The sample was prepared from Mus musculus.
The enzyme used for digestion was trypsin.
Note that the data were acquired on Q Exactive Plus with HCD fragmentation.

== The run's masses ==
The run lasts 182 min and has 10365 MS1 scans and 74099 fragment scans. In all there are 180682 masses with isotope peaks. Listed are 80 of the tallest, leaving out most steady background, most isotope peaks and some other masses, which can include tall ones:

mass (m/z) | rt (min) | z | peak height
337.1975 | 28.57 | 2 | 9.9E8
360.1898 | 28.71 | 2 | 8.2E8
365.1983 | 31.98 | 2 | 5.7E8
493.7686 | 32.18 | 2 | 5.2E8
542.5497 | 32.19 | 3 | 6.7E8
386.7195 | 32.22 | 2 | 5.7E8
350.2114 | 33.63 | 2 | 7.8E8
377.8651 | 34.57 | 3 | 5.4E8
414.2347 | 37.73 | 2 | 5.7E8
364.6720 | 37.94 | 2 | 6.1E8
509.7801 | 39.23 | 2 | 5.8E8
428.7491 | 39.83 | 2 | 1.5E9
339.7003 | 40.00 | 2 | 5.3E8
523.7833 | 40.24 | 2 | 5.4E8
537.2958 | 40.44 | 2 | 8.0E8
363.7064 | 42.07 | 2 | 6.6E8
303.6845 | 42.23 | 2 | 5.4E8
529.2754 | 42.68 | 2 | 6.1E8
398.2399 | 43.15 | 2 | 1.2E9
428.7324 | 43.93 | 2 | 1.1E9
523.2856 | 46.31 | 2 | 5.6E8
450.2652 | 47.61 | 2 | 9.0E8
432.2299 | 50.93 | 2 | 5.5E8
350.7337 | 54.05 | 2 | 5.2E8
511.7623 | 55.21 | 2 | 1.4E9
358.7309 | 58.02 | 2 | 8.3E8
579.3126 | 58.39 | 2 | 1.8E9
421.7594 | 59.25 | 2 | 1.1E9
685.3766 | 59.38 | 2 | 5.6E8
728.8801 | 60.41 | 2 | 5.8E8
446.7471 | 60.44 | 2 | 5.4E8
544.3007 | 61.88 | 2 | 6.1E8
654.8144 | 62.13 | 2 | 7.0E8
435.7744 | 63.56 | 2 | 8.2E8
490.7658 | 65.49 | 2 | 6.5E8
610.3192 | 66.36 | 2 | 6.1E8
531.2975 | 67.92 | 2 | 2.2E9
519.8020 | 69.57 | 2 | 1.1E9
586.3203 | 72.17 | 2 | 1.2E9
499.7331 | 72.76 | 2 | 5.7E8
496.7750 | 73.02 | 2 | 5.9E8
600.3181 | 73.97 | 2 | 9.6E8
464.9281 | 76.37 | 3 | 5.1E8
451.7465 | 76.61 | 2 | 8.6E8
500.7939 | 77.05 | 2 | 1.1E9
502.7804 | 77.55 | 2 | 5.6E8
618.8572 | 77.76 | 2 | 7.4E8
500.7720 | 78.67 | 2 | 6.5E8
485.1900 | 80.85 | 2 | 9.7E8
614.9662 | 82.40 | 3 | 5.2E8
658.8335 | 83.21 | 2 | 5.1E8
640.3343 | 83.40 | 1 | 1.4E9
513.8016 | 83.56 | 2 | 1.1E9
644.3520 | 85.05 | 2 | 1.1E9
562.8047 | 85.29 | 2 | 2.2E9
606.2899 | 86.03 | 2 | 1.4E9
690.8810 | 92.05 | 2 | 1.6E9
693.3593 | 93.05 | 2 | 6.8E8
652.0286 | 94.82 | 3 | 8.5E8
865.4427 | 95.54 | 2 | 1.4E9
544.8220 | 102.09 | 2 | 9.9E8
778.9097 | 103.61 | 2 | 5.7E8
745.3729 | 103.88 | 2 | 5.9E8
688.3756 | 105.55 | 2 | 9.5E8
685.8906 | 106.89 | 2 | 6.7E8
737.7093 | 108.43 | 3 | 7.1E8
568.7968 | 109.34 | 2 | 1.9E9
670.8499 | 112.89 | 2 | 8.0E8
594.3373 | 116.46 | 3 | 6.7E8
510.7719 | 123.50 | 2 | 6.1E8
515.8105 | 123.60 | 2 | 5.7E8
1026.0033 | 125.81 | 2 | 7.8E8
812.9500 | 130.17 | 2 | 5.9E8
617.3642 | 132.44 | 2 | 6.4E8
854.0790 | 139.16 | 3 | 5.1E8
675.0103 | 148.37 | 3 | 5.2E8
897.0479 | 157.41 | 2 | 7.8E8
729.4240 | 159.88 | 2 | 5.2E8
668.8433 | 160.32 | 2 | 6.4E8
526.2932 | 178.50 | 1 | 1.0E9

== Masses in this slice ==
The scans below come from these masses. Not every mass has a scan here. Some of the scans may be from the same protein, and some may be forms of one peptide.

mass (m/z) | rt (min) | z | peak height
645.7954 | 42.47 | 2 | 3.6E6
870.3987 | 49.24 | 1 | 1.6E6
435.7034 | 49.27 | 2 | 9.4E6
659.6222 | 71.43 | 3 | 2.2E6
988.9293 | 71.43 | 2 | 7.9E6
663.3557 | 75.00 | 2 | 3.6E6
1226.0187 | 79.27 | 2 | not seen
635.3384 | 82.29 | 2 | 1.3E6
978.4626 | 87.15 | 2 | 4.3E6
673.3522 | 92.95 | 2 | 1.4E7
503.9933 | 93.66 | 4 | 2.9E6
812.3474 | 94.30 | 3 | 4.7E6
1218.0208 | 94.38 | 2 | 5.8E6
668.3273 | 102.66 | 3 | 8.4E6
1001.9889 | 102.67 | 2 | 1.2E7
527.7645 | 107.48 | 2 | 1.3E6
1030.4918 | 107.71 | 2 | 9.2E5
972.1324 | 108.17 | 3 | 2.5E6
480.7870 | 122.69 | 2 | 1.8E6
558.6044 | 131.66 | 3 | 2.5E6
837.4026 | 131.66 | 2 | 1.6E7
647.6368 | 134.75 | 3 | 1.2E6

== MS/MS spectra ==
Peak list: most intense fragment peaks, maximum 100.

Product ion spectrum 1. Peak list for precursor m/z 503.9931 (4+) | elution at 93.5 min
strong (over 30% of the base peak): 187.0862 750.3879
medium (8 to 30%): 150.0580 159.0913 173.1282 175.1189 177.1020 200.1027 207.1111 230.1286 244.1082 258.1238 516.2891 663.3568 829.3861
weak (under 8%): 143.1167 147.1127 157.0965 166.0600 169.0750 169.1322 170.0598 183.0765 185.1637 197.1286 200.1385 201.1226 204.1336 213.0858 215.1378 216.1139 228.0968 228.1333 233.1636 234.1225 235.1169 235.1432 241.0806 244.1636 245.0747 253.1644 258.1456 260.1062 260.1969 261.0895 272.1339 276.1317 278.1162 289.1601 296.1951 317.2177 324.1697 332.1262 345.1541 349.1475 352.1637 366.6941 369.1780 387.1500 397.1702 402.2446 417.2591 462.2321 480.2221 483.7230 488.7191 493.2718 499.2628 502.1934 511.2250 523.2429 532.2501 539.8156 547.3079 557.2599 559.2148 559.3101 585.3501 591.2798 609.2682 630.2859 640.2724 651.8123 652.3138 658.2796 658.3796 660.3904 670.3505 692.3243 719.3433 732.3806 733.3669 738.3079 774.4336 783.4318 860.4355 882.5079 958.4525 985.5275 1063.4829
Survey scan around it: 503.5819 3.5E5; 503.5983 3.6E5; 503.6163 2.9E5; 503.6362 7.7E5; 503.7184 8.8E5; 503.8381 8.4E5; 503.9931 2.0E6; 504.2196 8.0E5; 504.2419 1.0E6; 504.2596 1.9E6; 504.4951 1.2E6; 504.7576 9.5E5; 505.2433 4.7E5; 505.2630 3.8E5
Assignment: [Carbamidomethyl]-FFQEEVIPHHTEWEK [fair]
Source protein: Long-chain specific acyl-CoA dehydrogenase, mitochondrial (Acadl, P51174), if the peptide is right
Interpreted peaks: y1 = 147.1127, y3 = 462.2321, y4 = 591.2798, y5 = 692.3243, y6 = 829.3861, y7 2+ = 483.7230, y8 = 1063.4829, y8 2+ = 532.2501, b2 = 352.1637, b3 = 480.2221, b4 = 609.2682, b5 = 738.3079, y2-H2O = 258.1456, y8-H2O 2+ = 523.2429, b10-H2O 2+ = 652.3138, a1 = 177.1020, a2 = 324.1697, immonium W = 159.0913

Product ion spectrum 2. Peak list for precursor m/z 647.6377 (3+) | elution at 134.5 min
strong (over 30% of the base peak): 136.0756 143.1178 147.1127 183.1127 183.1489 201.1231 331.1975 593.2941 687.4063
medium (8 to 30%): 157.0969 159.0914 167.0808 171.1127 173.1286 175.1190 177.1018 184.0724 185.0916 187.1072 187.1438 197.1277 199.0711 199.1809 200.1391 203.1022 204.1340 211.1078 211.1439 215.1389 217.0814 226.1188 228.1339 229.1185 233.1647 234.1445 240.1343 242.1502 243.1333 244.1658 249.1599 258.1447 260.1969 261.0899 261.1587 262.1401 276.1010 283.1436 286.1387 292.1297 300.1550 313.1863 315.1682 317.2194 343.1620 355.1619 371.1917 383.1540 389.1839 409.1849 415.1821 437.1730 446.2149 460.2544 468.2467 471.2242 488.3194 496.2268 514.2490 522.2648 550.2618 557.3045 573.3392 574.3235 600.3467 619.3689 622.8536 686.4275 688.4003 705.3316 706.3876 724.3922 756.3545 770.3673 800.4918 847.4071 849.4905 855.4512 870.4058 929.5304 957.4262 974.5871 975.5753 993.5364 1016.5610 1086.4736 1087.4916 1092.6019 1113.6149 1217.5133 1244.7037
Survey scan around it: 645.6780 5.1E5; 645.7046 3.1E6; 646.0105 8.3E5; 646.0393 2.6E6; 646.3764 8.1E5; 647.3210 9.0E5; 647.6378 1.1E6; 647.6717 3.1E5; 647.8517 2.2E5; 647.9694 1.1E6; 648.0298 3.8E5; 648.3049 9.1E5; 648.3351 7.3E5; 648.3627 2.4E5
Assignment: EVN[Deamidated]GLPIMESNYFDPSK [good]
Source protein: NADH dehydrogenase [ubiquinone] 1 beta subcomplex subunit 11, mitochondrial (Ndufb11, O09111)
Interpreted peaks: y1 = 147.1127, y2 = 234.1445, y3 = 331.1975, y5 = 593.2941, y6 = 756.3545, y7 = 870.4058, y8 = 957.4262, y9 = 1086.4736, y10 = 1217.5133, b2 = 229.1185, b5 = 514.2490, b7 = 724.3922, y3-H2O = 313.1863, y3-H2O 2+ = 157.0969, y12-H2O 2+ = 705.3316, b2-H2O = 211.1078, b4-H2O = 383.1540, a2 = 201.1231, internal N[Deamidated]GL = 286.1387, internal PIME = 471.2242, immonium Y = 136.0756

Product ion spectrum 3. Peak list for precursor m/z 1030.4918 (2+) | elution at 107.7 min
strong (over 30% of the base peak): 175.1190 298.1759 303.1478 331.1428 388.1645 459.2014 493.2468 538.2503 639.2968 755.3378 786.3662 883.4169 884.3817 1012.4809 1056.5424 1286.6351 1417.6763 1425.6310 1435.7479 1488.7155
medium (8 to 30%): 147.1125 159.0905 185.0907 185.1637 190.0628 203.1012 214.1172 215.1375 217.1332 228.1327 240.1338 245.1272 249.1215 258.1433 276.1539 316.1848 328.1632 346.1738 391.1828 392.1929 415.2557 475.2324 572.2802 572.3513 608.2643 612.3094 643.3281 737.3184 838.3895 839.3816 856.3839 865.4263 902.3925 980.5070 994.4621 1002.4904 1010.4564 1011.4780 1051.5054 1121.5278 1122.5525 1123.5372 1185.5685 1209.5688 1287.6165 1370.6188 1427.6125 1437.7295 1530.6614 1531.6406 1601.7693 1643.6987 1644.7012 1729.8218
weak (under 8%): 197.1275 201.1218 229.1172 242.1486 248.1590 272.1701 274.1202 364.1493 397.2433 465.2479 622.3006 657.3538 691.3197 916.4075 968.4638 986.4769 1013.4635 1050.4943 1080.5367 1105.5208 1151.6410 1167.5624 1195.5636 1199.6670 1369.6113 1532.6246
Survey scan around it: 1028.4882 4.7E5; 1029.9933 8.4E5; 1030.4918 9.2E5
Assignment: [Carbamidomethyl]-C[Carbamidomethyl]IGAIAMTEPGAGSDLQGVR [tentative]
Source protein: Long-chain specific acyl-CoA dehydrogenase, mitochondrial (Acadl, P51174), if the peptide is right
Interpreted peaks: y1 = 175.1190, y5 = 572.3513, y11 = 1056.5424, y12 = 1185.5685, y13 = 1286.6351, y14 = 1417.6763, y15 = 1488.7155, y16 = 1601.7693, y18 2+ = 865.4263, b2 = 331.1428, b3 = 388.1645, b4 = 459.2014, b5 = 572.2802, b6 = 643.3281, y12-H2O = 1167.5624, a1 = 190.0628, a2 = 303.1478, internal IGA = 242.1486

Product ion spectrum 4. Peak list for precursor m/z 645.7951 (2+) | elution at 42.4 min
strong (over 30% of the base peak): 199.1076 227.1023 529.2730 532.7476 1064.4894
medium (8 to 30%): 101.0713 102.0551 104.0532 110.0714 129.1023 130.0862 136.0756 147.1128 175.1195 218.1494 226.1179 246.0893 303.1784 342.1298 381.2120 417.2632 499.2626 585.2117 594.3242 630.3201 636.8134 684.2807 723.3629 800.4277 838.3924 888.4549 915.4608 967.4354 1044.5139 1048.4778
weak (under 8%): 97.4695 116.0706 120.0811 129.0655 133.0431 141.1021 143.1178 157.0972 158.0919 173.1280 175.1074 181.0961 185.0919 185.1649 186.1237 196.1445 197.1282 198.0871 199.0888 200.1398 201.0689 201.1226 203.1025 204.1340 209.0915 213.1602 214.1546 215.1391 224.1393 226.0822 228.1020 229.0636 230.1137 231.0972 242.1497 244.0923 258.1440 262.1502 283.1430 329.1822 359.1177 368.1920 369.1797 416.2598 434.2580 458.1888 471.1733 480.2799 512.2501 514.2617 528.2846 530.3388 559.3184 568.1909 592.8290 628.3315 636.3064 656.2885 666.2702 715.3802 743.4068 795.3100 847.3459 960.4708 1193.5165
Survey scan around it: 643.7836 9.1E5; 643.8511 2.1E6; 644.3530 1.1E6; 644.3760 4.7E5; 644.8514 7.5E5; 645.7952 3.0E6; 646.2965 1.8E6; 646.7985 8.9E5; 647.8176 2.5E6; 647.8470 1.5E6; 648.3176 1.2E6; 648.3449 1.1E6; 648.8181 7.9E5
Assignment: PEPEDENVYAK [firm]
Source protein: NADH dehydrogenase [ubiquinone] 1 beta subcomplex subunit 11, mitochondrial (Ndufb11, O09111)
Interpreted peaks: y1 = 147.1128, y2 = 218.1494, y3 = 381.2120, y4 = 480.2799, y5 = 594.3242, y6 = 723.3629, y7 = 838.3924, y8 = 967.4354, y9 = 1064.4894, y9 2+ = 532.7476, b2 = 227.1023, y1-H2O = 129.1023, y1-NH3 = 130.0862, y2-H2O = 200.1398, y2-NH3 = 201.1226, b2-H2O = 209.0915, a2 = 199.1076, internal EN-H2O = 226.0822, internal EN = 244.0923, internal PED = 342.1298, internal DEN = 359.1177, internal DENV = 458.1888, internal EPED = 471.1733, internal PEDEN = 585.2117, internal PEDENV = 684.2807, immonium E = 102.0551, immonium Y = 136.0756

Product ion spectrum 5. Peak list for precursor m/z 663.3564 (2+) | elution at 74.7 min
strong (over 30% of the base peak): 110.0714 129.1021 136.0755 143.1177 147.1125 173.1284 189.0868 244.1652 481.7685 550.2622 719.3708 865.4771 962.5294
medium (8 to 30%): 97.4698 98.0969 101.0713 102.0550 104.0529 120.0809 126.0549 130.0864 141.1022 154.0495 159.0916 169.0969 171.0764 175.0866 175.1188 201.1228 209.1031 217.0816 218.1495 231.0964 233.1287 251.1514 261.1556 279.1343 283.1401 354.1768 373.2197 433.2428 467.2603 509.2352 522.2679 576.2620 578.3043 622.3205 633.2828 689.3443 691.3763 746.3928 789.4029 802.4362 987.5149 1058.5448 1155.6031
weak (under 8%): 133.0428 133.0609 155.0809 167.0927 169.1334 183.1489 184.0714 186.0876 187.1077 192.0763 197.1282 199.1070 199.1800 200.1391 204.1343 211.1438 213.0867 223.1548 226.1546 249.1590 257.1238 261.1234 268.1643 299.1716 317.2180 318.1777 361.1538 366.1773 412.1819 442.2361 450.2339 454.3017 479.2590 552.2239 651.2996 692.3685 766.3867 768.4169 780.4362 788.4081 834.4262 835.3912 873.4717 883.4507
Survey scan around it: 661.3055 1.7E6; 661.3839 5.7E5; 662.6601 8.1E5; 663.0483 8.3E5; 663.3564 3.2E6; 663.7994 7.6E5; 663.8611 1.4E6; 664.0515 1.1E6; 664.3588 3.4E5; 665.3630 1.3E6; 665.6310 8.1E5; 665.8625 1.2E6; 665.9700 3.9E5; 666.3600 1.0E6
Assignment: [Carbamidomethyl]-LPANALLGEENK [good]
Source protein: Long-chain specific acyl-CoA dehydrogenase, mitochondrial (Acadl, P51174)
Interpreted peaks: y1 = 147.1125, y2 = 261.1556, y5 = 576.2620, y6 = 689.3443, y7 = 802.4362, y8 = 873.4717, y9 = 987.5149, y10 = 1058.5448, y11 = 1155.6031, y11 2+ = 578.3043, b2 = 268.1643, y1-H2O = 129.1021, y1-NH3 = 130.0864, a1 = 143.1177, immonium E = 102.0550

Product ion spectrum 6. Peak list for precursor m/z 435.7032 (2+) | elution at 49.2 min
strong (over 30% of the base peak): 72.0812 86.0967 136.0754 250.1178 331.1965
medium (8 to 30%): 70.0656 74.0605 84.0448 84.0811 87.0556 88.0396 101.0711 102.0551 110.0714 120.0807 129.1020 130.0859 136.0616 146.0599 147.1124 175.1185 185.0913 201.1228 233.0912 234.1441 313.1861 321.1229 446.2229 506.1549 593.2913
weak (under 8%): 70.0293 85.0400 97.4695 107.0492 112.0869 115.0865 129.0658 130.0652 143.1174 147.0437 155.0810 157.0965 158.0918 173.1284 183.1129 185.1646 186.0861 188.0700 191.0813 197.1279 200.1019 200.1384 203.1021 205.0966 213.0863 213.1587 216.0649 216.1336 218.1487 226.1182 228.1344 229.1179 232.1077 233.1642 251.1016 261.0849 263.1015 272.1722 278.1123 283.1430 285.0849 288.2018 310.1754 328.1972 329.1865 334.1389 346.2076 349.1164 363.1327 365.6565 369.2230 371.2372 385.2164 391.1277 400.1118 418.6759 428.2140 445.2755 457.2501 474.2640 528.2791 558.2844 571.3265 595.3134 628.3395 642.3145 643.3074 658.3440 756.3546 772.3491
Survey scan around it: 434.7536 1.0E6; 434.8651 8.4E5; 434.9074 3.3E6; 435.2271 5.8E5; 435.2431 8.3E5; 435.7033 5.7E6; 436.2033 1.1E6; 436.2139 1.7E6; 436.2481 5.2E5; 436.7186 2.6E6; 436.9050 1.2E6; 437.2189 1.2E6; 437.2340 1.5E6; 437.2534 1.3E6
Relative to scan 2, this peptide measures about 1070.50 Da lighter. Recurring here: that scan's y1, y2, y3, y5 and y6.
Assignment: NYFDPSK [firm]
Source protein: NADH dehydrogenase [ubiquinone] 1 beta subcomplex subunit 11, mitochondrial (Ndufb11, O09111)
Interpreted peaks: y1 = 147.1124, y2 = 234.1441, y3 = 331.1965, y4 = 446.2229, y5 = 593.2913, y6 = 756.3546, b2 = 278.1123, y1-H2O = 129.1020, y1-NH3 = 130.0859, y2-H2O = 216.1336, y3-H2O = 313.1861, y4-H2O = 428.2140, b2-NH3 = 261.0849, a1 = 87.0556, a2 = 250.1178, internal PS-CO = 157.0965, internal PS = 185.0913, internal DP = 213.0863, internal FD = 263.1015, immonium P = 70.0656, immonium K-NH3 = 84.0811, immonium D = 88.0396, immonium F = 120.0807, immonium Y = 136.0754

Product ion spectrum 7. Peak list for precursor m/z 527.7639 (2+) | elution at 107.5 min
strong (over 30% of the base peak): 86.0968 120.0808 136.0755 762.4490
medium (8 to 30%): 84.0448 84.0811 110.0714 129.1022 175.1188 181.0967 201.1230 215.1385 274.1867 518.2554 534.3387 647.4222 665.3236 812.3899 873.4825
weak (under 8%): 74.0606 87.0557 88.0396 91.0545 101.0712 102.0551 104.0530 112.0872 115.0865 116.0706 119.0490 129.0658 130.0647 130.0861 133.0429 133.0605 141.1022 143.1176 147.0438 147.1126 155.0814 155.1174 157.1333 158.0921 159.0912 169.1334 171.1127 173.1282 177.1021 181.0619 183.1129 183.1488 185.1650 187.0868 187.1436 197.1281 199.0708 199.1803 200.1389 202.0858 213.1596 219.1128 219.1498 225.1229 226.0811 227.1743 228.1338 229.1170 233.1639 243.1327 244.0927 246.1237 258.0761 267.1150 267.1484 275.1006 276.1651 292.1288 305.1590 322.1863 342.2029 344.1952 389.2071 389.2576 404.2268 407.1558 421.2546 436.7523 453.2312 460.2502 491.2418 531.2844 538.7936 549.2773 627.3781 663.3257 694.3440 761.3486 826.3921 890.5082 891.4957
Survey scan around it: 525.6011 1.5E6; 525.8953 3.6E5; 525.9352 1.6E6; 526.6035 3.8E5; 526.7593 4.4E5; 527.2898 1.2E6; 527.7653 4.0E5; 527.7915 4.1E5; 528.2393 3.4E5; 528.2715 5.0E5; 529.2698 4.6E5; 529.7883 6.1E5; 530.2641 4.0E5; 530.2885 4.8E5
Assignment: ELFFEDVR [good]
Source protein: Long-chain specific acyl-CoA dehydrogenase, mitochondrial (Acadl, P51174)
Interpreted peaks: y1 = 175.1188, y2 = 274.1867, y4 = 518.2554, y5 = 665.3236, y6 = 812.3899, b2 = 243.1327, y1-NH3 = 158.0921, b2-H2O = 225.1229, a1 = 102.0551, a2 = 215.1385, immonium E-H2O = 84.0448, immonium L/I = 86.0968, immonium D = 88.0396, immonium R-NH3 = 112.0872, immonium F = 120.0808

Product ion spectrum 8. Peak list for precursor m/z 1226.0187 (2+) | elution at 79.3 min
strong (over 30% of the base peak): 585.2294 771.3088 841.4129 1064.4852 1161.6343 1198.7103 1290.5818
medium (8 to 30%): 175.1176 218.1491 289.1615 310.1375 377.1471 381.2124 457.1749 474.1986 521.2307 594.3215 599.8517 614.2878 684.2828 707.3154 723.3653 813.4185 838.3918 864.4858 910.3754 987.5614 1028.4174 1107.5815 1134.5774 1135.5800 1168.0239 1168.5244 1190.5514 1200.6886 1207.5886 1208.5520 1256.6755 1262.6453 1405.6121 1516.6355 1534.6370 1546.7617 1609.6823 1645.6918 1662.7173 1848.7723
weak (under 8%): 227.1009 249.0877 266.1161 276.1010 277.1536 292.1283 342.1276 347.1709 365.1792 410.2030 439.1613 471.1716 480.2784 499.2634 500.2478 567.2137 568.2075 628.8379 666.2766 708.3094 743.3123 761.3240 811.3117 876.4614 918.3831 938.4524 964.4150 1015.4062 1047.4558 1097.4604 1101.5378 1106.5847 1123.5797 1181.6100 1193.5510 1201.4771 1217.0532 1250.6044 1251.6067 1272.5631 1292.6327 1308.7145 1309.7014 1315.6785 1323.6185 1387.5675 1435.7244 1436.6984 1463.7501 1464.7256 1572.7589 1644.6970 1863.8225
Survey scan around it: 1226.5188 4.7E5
Against scan 4, this peptide measures about 1160.45 Da heavier. Shared peaks include scan 4's y2, y3, y4, y5, y6, y7 and y9. Shifted by that mass: that scan's b2 to 1387.5675 (b11 here).
Assignment: EPTM[Oxidation]QWQEDPEPEDENVYAK [firm]
Source protein: NADH dehydrogenase [ubiquinone] 1 beta subcomplex subunit 11, mitochondrial (Ndufb11, O09111)
Interpreted peaks: y2 = 218.1491, y3 = 381.2124, y4 = 480.2784, y5 = 594.3215, y6 = 723.3653, y7 = 838.3918, y9 = 1064.4852, y10 = 1193.5510, y11 = 1290.5818, y12 = 1405.6121, y13 = 1534.6370, y14 = 1662.7173, y15 = 1848.7723, b2 = 227.1009, b11 = 1387.5675, y9-NH3 = 1047.4558, y11-H2O = 1272.5631, y13-H2O = 1516.6355, y14-H2O = 1644.6970, y14-NH3 = 1645.6918, b3-H2O = 310.1375, b4-H2O = 457.1749, b5-H2O = 585.2294, b6-H2O = 771.3088, b8-H2O = 1028.4174, internal TM[Oxidation] = 249.0877, internal M[Oxidation]Q = 276.1010, internal EDP = 342.1276, internal TM[Oxidation]Q = 377.1471, internal EDPE = 471.1716, internal PTM[Oxidation]Q = 474.1986, internal PEDENV = 684.2828

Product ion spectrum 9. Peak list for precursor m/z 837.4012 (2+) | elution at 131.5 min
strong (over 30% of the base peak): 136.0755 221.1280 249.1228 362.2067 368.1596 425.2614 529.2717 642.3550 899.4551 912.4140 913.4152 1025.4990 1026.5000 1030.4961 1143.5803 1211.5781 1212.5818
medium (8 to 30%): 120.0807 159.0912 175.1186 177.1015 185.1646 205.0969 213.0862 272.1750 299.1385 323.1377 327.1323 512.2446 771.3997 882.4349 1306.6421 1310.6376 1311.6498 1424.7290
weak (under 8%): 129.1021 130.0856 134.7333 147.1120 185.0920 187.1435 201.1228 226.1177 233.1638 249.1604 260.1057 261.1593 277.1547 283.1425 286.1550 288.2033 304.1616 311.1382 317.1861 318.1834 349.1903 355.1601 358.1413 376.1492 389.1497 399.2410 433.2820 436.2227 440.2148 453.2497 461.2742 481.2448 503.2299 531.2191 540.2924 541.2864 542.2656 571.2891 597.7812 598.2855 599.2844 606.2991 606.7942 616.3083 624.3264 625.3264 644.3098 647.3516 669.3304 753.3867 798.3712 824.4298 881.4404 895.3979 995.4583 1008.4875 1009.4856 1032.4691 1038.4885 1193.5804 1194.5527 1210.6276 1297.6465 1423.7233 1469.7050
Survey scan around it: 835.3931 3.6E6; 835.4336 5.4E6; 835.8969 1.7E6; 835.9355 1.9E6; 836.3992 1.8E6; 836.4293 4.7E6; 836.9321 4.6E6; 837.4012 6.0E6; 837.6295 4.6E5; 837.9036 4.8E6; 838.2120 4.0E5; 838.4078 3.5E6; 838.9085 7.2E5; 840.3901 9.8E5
Assignment: GFYYLMQELPQER [firm]
Source protein: Long-chain specific acyl-CoA dehydrogenase, mitochondrial (Acadl, P51174)
Interpreted peaks: y1 = 175.1186, y2 = 304.1616, y4 = 529.2717, y5 = 642.3550, y6 = 771.3997, y7 = 899.4551, y8 = 1030.4961, y9 = 1143.5803, y10 = 1306.6421, y11 = 1469.7050, b2 = 205.0969, b3 = 368.1596, b4 = 531.2191, b5 = 644.3098, y4-NH3 = 512.2446, y5-NH3 = 625.3264, y6-H2O = 753.3867, y7-H2O = 881.4404, y7-NH3 = 882.4349, a2 = 177.1015, a4 = 503.2299, a5 = 616.3083, internal PQ = 226.1177, internal YL-CO = 249.1604, internal MQ = 260.1057, internal YL = 277.1547, internal FY-CO = 283.1425, internal YY-CO = 299.1385, internal FY = 311.1382, internal YY = 327.1323, internal PQE = 355.1601, internal MQE = 389.1497, internal YYL = 440.2148, immonium F = 120.0807, immonium Y = 136.0755
Further peaks fit a co-eluting peptide: TFLVWINEEDHLR [z=2] - b2 = 249.1228, y2 = 288.2033, b3 = 362.2067, y3 = 425.2614, b4 = 461.2742, b5 = 647.3516, y5 = 669.3304, y6 = 798.3712, y7 = 912.4140, y8 = 1025.4990, y9 = 1211.5781, y10 = 1310.6376, y11 = 1423.7233

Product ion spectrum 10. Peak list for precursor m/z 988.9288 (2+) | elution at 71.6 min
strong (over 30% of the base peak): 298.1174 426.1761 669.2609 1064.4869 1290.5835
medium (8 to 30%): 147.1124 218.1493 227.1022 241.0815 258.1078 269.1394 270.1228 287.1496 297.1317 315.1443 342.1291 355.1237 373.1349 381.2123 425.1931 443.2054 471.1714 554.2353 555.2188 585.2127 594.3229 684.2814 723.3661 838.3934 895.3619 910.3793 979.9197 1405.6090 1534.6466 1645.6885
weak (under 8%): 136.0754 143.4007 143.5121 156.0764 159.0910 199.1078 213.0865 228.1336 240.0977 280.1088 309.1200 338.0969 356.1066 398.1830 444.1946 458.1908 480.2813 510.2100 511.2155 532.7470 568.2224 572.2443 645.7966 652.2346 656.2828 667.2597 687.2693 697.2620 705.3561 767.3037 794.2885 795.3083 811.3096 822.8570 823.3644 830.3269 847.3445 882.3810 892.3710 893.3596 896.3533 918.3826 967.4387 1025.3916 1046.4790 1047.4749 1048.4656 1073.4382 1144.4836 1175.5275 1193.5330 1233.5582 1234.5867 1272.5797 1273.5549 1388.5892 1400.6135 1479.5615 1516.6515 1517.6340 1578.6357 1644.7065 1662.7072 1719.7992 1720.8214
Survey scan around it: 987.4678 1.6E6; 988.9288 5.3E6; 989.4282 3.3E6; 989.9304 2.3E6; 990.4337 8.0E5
Relative to scan 4, this peptide measures about 686.27 Da heavier. Shared peaks include that scan's y3, y4, y5, y6, y7, y8, y9 and y9 2+.
Assignment: QWQEDPEPEDENVYAK [firm]
Source protein: NADH dehydrogenase [ubiquinone] 1 beta subcomplex subunit 11, mitochondrial (Ndufb11, O09111)
Interpreted peaks: y1 = 147.1124, y2 = 218.1493, y3 = 381.2123, y4 = 480.2813, y5 = 594.3229, y6 = 723.3661, y7 = 838.3934, y8 = 967.4387, y9 = 1064.4869, y9 2+ = 532.7470, y10 = 1193.5330, y11 = 1290.5835, y11 2+ = 645.7966, y12 = 1405.6090, y13 = 1534.6466, y14 = 1662.7072, b2 = 315.1443, b3 = 443.2054, b4 = 572.2443, b5 = 687.2693, y6-H2O = 705.3561, y9-H2O = 1046.4790, y10-H2O = 1175.5275, y11-H2O = 1272.5797, y11-NH3 = 1273.5549, y12-NH3 = 1388.5892, y13-H2O = 1516.6515, y13-NH3 = 1517.6340, y14-H2O = 1644.7065, y14-NH3 = 1645.6885, y14-H2O 2+ = 822.8570, b2-H2O = 297.1317, b2-NH3 = 298.1174, b3-H2O = 425.1931, b3-NH3 = 426.1761, b4-H2O = 554.2353, b4-NH3 = 555.2188, b5-H2O = 669.2609, b6-NH3 = 767.3037, b7-H2O = 895.3619, b12-H2O = 1479.5615, b13-H2O = 1578.6357, a2 = 287.1496, precursor-H2O 2+ = 979.9197, internal PE-CO = 199.1078, internal DP = 213.0865, internal PE = 227.1022, internal QE-H2O = 240.0977, internal QE = 258.1078, internal EDP = 342.1291, internal QED-H2O = 355.1237, internal QED = 373.1349, internal DENV = 458.1908, internal EDPE = 471.1714, internal PEPED = 568.2224, internal PEDEN = 585.2127, internal PEDENV = 684.2814, internal PEPEDE = 697.2620, immonium Y = 136.0754, immonium W = 159.0910, y14-H2O 2+ iso1 = 823.3644

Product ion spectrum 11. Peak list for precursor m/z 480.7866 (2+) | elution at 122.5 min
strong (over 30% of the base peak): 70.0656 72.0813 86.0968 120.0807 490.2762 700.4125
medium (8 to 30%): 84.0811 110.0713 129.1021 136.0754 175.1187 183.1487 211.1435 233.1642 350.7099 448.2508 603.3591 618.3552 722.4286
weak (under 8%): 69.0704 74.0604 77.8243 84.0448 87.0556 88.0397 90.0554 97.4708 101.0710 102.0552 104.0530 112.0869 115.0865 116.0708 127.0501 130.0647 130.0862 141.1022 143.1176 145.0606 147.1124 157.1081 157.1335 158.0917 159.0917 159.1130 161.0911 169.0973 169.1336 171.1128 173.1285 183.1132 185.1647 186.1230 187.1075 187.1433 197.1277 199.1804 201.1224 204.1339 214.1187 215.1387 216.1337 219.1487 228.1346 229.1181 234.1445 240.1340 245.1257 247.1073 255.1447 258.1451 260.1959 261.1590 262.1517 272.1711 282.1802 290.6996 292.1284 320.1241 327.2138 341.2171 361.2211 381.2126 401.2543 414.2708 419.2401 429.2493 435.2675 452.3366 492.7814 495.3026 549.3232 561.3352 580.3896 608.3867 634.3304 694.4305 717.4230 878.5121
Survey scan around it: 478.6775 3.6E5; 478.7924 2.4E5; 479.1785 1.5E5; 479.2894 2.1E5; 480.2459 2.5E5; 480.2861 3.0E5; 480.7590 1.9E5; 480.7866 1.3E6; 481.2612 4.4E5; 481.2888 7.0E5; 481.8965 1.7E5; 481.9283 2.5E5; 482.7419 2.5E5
Assignment: IFPIAFPR [firm]
Source protein: Lon protease homolog, mitochondrial (Lonp1, Q8CGK3)
Interpreted peaks: y1 = 175.1187, y2 = 272.1711, y3 = 419.2401, y4 = 490.2762, y5 = 603.3591, y6 = 700.4125, y6 2+ = 350.7099, b2 = 261.1590, y1-H2O = 157.1081, y1-NH3 = 158.0917, y2-NH3 = 255.1447, a2 = 233.1642, internal PI-CO = 183.1487, internal PI = 211.1435, internal FP = 245.1257, internal PIA = 282.1802, internal FPIA = 429.2493, immonium P = 70.0656, immonium L/I = 86.0968, immonium R-NH3 = 112.0869, immonium F = 120.0807

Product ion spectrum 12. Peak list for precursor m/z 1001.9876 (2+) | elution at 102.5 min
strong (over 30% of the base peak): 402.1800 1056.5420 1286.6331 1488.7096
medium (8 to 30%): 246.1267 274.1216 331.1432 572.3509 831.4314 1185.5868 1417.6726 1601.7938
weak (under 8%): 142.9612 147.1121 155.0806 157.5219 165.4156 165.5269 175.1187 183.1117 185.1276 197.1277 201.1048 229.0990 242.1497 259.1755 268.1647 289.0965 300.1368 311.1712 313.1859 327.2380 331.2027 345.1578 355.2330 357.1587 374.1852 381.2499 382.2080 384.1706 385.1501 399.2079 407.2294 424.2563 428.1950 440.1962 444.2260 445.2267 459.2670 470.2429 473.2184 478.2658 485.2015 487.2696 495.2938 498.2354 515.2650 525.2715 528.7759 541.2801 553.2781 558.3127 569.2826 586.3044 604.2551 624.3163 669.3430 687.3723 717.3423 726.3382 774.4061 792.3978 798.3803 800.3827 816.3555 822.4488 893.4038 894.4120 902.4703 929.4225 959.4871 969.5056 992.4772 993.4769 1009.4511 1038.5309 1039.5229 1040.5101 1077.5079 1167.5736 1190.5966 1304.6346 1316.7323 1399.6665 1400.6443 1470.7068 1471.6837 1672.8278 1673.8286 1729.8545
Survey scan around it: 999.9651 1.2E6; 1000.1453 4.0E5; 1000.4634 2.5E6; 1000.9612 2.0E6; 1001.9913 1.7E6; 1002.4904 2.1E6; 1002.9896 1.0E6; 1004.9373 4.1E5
Assignment: C[Carbamidomethyl]IGAIAMTEPGAGSDLQGVR [firm]
Source protein: Long-chain specific acyl-CoA dehydrogenase, mitochondrial (Acadl, P51174)
Interpreted peaks: y1 = 175.1187, y4 = 459.2670, y5 = 572.3509, y6 = 687.3723, y7 = 774.4061, y8 = 831.4314, y9 = 902.4703, y10 = 959.4871, y11 = 1056.5420, y11 2+ = 528.7759, y12 = 1185.5868, y13 = 1286.6331, y14 = 1417.6726, y15 = 1488.7096, y16 = 1601.7938, y17 = 1672.8278, y18 = 1729.8545, b2 = 274.1216, b3 = 331.1432, b4 = 402.1800, b5 = 515.2650, b6 = 586.3044, b7 = 717.3423, y11-H2O = 1038.5309, y11-NH3 = 1039.5229, y12-H2O = 1167.5736, y14-H2O = 1399.6665, y14-NH3 = 1400.6443, y15-H2O = 1470.7068, y15-NH3 = 1471.6837, y16-H2O 2+ = 792.3978, b4-H2O = 384.1706, b8-H2O = 800.3827, b9-H2O = 929.4225, a2 = 246.1267, a4 = 374.1852, a5 = 487.2696, precursor-NH3 2+ = 993.4769, internal PG = 155.0806, internal AI = 185.1276, internal LQ = 242.1497, internal GAIA = 313.1859, internal IGAI = 355.2330, internal PGAGSD = 485.2015, y17 iso1 = 1673.8286

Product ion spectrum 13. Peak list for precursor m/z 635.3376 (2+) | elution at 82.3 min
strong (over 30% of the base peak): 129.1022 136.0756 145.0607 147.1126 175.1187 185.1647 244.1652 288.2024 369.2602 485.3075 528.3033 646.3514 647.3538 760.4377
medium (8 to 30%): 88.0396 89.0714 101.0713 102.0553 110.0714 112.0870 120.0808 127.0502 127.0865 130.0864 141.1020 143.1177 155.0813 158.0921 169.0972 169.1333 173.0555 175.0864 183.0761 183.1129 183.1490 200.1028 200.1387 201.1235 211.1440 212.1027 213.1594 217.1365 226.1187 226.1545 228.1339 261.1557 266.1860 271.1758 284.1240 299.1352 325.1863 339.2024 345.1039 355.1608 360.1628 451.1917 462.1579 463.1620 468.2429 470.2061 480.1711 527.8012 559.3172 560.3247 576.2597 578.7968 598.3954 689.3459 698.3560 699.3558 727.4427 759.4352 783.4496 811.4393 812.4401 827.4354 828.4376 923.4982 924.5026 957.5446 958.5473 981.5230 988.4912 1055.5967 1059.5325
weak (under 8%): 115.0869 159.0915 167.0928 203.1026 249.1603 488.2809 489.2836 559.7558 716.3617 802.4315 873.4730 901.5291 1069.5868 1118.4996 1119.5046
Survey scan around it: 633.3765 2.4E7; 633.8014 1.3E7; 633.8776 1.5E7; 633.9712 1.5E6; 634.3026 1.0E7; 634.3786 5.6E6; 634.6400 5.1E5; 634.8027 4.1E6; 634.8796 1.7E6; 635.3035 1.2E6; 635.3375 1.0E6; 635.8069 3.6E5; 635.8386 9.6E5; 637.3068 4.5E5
Compared with scan 5, the neutral mass is about 56.04 Da lighter. Recurring here: scan 5's y1, y2, y5, y6, y7 and y8.
Assignment: LPAN[Deamidated]ALLGEENK [good]
Source protein: Long-chain specific acyl-CoA dehydrogenase, mitochondrial (Acadl, P51174)
Interpreted peaks: y1 = 147.1126, y2 = 261.1557, y5 = 576.2597, y6 = 689.3459, y7 = 802.4315, y8 = 873.4730, y9 = 988.4912, y10 = 1059.5325, y11 2+ = 578.7968, b2 = 211.1440, b5 = 468.2429, y1-H2O = 129.1022, y1-NH3 = 130.0864, a2 = 183.1490, immonium E = 102.0553

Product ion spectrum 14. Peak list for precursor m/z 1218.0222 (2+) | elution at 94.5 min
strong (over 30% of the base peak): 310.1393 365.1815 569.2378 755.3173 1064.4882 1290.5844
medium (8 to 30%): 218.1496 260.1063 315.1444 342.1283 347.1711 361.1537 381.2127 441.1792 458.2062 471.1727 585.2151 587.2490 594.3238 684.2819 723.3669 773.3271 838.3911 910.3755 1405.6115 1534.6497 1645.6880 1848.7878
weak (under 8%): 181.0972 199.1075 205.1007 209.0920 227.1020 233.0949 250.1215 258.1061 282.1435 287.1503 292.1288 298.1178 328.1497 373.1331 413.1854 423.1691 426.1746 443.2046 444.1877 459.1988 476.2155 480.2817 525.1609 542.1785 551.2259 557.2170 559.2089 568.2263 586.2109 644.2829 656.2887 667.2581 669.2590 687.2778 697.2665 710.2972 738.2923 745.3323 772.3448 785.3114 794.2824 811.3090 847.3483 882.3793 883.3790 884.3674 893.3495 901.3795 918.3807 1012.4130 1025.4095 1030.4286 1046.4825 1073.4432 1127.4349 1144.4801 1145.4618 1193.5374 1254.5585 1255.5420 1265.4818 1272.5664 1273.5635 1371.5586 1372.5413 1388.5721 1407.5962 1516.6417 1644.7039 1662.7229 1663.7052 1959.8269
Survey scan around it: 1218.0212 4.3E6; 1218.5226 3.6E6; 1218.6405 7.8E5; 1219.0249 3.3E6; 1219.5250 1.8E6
Relative to scan 8, the neutral mass is about 15.99 Da lighter. Recurring here: that scan's y7, y9, y10, y11, y12, y13, y14 and y15. Shifted by that mass: that scan's b11 to 1371.5586.
Assignment: EPTMQWQEDPEPEDENVYAK [firm]
Source protein: NADH dehydrogenase [ubiquinone] 1 beta subcomplex subunit 11, mitochondrial (Ndufb11, O09111)
Interpreted peaks: y2 = 218.1496, y3 = 381.2127, y4 = 480.2817, y5 = 594.3238, y6 = 723.3669, y7 = 838.3911, y9 = 1064.4882, y10 = 1193.5374, y11 = 1290.5844, y12 = 1405.6115, y13 = 1534.6497, y14 = 1662.7229, y15 = 1848.7878, b2 = 227.1020, b3 = 328.1497, b5 = 587.2490, b6 = 773.3271, b7 = 901.3795, b8 = 1030.4286, b9 = 1145.4618, b11 = 1371.5586, y9-H2O = 1046.4825, y11-H2O = 1272.5664, y11-NH3 = 1273.5635, y12-NH3 = 1388.5721, y13-H2O = 1516.6417, y14-H2O = 1644.7039, y14-NH3 = 1645.6880, y16-NH3 = 1959.8269, b2-H2O = 209.0920, b3-H2O = 310.1393, b4-H2O = 441.1792, b5-H2O = 569.2378, b6-H2O = 755.3173, b7-H2O = 883.3790, b7-NH3 = 884.3674, b8-H2O = 1012.4130, b9-H2O = 1127.4349, a2 = 199.1075, a6 = 745.3323, internal TM-CO = 205.1007, internal TM = 233.0949, internal QE = 258.1061, internal MQ = 260.1063, internal QW-CO = 287.1503, internal QW = 315.1444, internal EDP = 342.1283, internal TMQ = 361.1537, internal QED = 373.1331, internal WQE-H2O = 426.1746, internal QWQ = 443.2046, internal WQE = 444.1877, internal PTMQ = 458.2062, internal EDPE = 471.1727, internal PEPED = 568.2263, internal PEDEN = 585.2151, internal PTMQW = 644.2829, internal PEDENV = 684.2819, internal PEPEDE = 697.2665, internal PTMQWQ = 772.3448

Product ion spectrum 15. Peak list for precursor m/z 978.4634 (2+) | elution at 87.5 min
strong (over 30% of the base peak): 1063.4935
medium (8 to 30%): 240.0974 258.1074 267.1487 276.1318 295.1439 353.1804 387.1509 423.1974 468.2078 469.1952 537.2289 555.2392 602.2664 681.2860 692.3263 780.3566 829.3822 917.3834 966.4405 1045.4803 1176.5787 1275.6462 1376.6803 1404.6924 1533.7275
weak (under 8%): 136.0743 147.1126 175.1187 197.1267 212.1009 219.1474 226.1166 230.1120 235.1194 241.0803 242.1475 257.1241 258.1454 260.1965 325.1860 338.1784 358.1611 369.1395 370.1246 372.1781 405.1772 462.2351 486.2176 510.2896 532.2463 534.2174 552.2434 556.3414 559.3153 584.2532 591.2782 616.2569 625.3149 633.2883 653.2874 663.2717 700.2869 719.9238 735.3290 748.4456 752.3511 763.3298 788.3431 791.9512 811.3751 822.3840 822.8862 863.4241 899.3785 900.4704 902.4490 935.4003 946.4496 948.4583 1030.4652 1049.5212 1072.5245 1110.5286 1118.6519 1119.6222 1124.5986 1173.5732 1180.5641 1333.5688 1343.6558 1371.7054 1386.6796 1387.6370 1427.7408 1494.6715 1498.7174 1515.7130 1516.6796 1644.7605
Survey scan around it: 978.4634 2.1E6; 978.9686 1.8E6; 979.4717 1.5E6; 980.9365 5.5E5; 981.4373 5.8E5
Assignment: FFQEEVIPHHTEWEK [good]
Source protein: Long-chain specific acyl-CoA dehydrogenase, mitochondrial (Acadl, P51174)
Interpreted peaks: y1 = 147.1126, y3 = 462.2351, y4 = 591.2782, y5 = 692.3263, y6 = 829.3822, y7 = 966.4405, y8 = 1063.4935, y8 2+ = 532.2463, y9 = 1176.5787, y10 = 1275.6462, y11 = 1404.6924, y12 = 1533.7275, b2 = 295.1439, b3 = 423.1974, b4 = 552.2434, b5 = 681.2860, b6 = 780.3566, y2-H2O = 258.1454, y6-H2O = 811.3751, y8-H2O = 1045.4803, y11-H2O = 1386.6796, y12-H2O = 1515.7130, y13-NH3 = 1644.7605, y13-H2O 2+ = 822.3840, y13-NH3 2+ = 822.8862, b5-H2O = 663.2717, b6-NH3 = 763.3298, b9-NH3 = 1110.5286, a2 = 267.1487, a5 = 653.2874, internal QE-CO = 230.1120, internal PH = 235.1194, internal QE-H2O = 240.0974, internal QE = 258.1074, internal FQ = 276.1318, internal EEV = 358.1611, internal QEE-H2O = 369.1395, internal PHH = 372.1781, internal QEE = 387.1509, internal FQE = 405.1772, internal QEEV = 486.2176, internal FQEE = 534.2174, internal PHHTE = 602.2664, internal PHHTEW = 788.3431

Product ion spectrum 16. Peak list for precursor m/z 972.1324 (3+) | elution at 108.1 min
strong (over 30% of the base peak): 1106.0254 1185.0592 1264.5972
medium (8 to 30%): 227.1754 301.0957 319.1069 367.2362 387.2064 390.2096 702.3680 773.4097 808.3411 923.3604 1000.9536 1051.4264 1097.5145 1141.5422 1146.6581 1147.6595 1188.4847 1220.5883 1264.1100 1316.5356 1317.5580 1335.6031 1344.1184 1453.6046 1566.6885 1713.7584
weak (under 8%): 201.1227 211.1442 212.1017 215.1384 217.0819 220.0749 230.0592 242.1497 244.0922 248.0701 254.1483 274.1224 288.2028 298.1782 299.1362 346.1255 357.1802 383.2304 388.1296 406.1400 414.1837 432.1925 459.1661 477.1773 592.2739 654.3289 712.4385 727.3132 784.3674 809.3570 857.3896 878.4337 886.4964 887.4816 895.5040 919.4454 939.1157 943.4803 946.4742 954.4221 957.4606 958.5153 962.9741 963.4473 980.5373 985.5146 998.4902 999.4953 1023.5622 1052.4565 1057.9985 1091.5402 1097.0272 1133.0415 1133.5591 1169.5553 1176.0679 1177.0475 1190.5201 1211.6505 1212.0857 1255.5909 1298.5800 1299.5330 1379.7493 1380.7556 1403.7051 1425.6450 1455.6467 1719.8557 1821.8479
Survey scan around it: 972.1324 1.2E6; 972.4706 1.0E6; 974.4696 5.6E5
Assignment: IIC[Carbamidomethyl]SASAPISSLFLHQHQDSESDQSR with an M+1 precursor [firm]
Source protein: AFG1-like ATPase (Afg1l, Q3V384)
Interpreted peaks: y3 = 390.2096, y5 = 592.2739, y7 = 808.3411, y8 = 923.3604, y9 = 1051.4264, y10 = 1188.4847, y11 = 1316.5356, y12 = 1453.6046, y12 2+ = 727.3132, y13 = 1566.6885, y14 = 1713.7584, y14 2+ = 857.3896, y17 2+ = 1000.9536, y19 2+ = 1106.0254, y20 2+ = 1141.5422, y21 2+ = 1185.0592, y22 2+ = 1220.5883, y23 2+ = 1264.1100, y24 2+ = 1344.1184, b2 = 227.1754, b3 = 387.2064, b20 2+ = 1097.0272, y11-NH3 = 1299.5330, y19-NH3 2+ = 1097.5145, y20-NH3 2+ = 1133.0415, y21-H2O 2+ = 1176.0679, y23-NH3 2+ = 1255.5909, y24-NH3 2+ = 1335.6031, internal IS = 201.1227, internal PI = 211.1442, internal SE = 217.0819, internal C[Carbamidomethyl]S-CO = 220.0749, internal C[Carbamidomethyl]S-H2O = 230.0592, internal QD = 244.0922, internal C[Carbamidomethyl]S = 248.0701, internal IC[Carbamidomethyl] = 274.1224, internal PIS = 298.1782, internal C[Carbamidomethyl]SA-H2O = 301.0957, internal C[Carbamidomethyl]SA = 319.1069, internal C[Carbamidomethyl]SAS = 406.1400, internal IC[Carbamidomethyl]SA = 432.1925

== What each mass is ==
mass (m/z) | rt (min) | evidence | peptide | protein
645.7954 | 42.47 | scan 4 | PEPEDENVYAK | Ndufb11
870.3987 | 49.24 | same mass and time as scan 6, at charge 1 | NYFDPSK | Ndufb11
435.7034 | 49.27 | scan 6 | NYFDPSK | Ndufb11
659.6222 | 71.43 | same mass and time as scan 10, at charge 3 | QWQEDPEPEDENVYAK | Ndufb11
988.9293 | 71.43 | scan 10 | QWQEDPEPEDENVYAK | Ndufb11
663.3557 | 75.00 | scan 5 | [Carbamidomethyl]-LPANALLGEENK | Acadl
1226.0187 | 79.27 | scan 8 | EPTM[Oxidation]QWQEDPEPEDENVYAK | Ndufb11
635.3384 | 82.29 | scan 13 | LPAN[Deamidated]ALLGEENK | Acadl
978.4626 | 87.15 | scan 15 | FFQEEVIPHHTEWEK | Acadl
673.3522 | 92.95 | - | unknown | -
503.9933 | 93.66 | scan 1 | [Carbamidomethyl]-FFQEEVIPHHTEWEK (uncertain) | Acadl, if the peptide is right
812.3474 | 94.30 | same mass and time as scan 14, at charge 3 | EPTMQWQEDPEPEDENVYAK | Ndufb11
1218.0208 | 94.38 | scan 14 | EPTMQWQEDPEPEDENVYAK | Ndufb11
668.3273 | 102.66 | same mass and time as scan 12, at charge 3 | C[Carbamidomethyl]IGAIAMTEPGAGSDLQGVR | Acadl
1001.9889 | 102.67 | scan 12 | C[Carbamidomethyl]IGAIAMTEPGAGSDLQGVR | Acadl
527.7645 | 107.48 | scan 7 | ELFFEDVR | Acadl
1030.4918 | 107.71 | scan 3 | [Carbamidomethyl]-C[Carbamidomethyl]IGAIAMTEPGAGSDLQGVR (only a guess) | Acadl, if the peptide is right
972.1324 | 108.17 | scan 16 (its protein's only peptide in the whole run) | IIC[Carbamidomethyl]SASAPISSLFLHQHQDSESDQSR with an M+1 precursor | Afg1l (rests on one peptide)
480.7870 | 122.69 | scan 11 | IFPIAFPR | Lonp1
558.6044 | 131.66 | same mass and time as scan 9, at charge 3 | GFYYLMQELPQER | Acadl
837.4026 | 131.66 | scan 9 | GFYYLMQELPQER | Acadl
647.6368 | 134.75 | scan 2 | EVN[Deamidated]GLPIMESNYFDPSK | Ndufb11

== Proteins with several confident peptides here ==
- Scans 2, 4, 6, 8, 10 and 14: 5 peptides of NADH dehydrogenase [ubiquinone] 1 beta subcomplex subunit 11, mitochondrial (Ndufb11, O09111). These scans cover residues 48-67 and 128-144 of its 151 residues.
- Scans 5, 7, 9, 12, 13 and 15: 5 peptides of Long-chain specific acyl-CoA dehydrogenase, mitochondrial (Acadl, P51174). These scans cover residues 67-81, 166-185 and 260-292 of its 430 residues. Scans 1 and 3 may belong here too.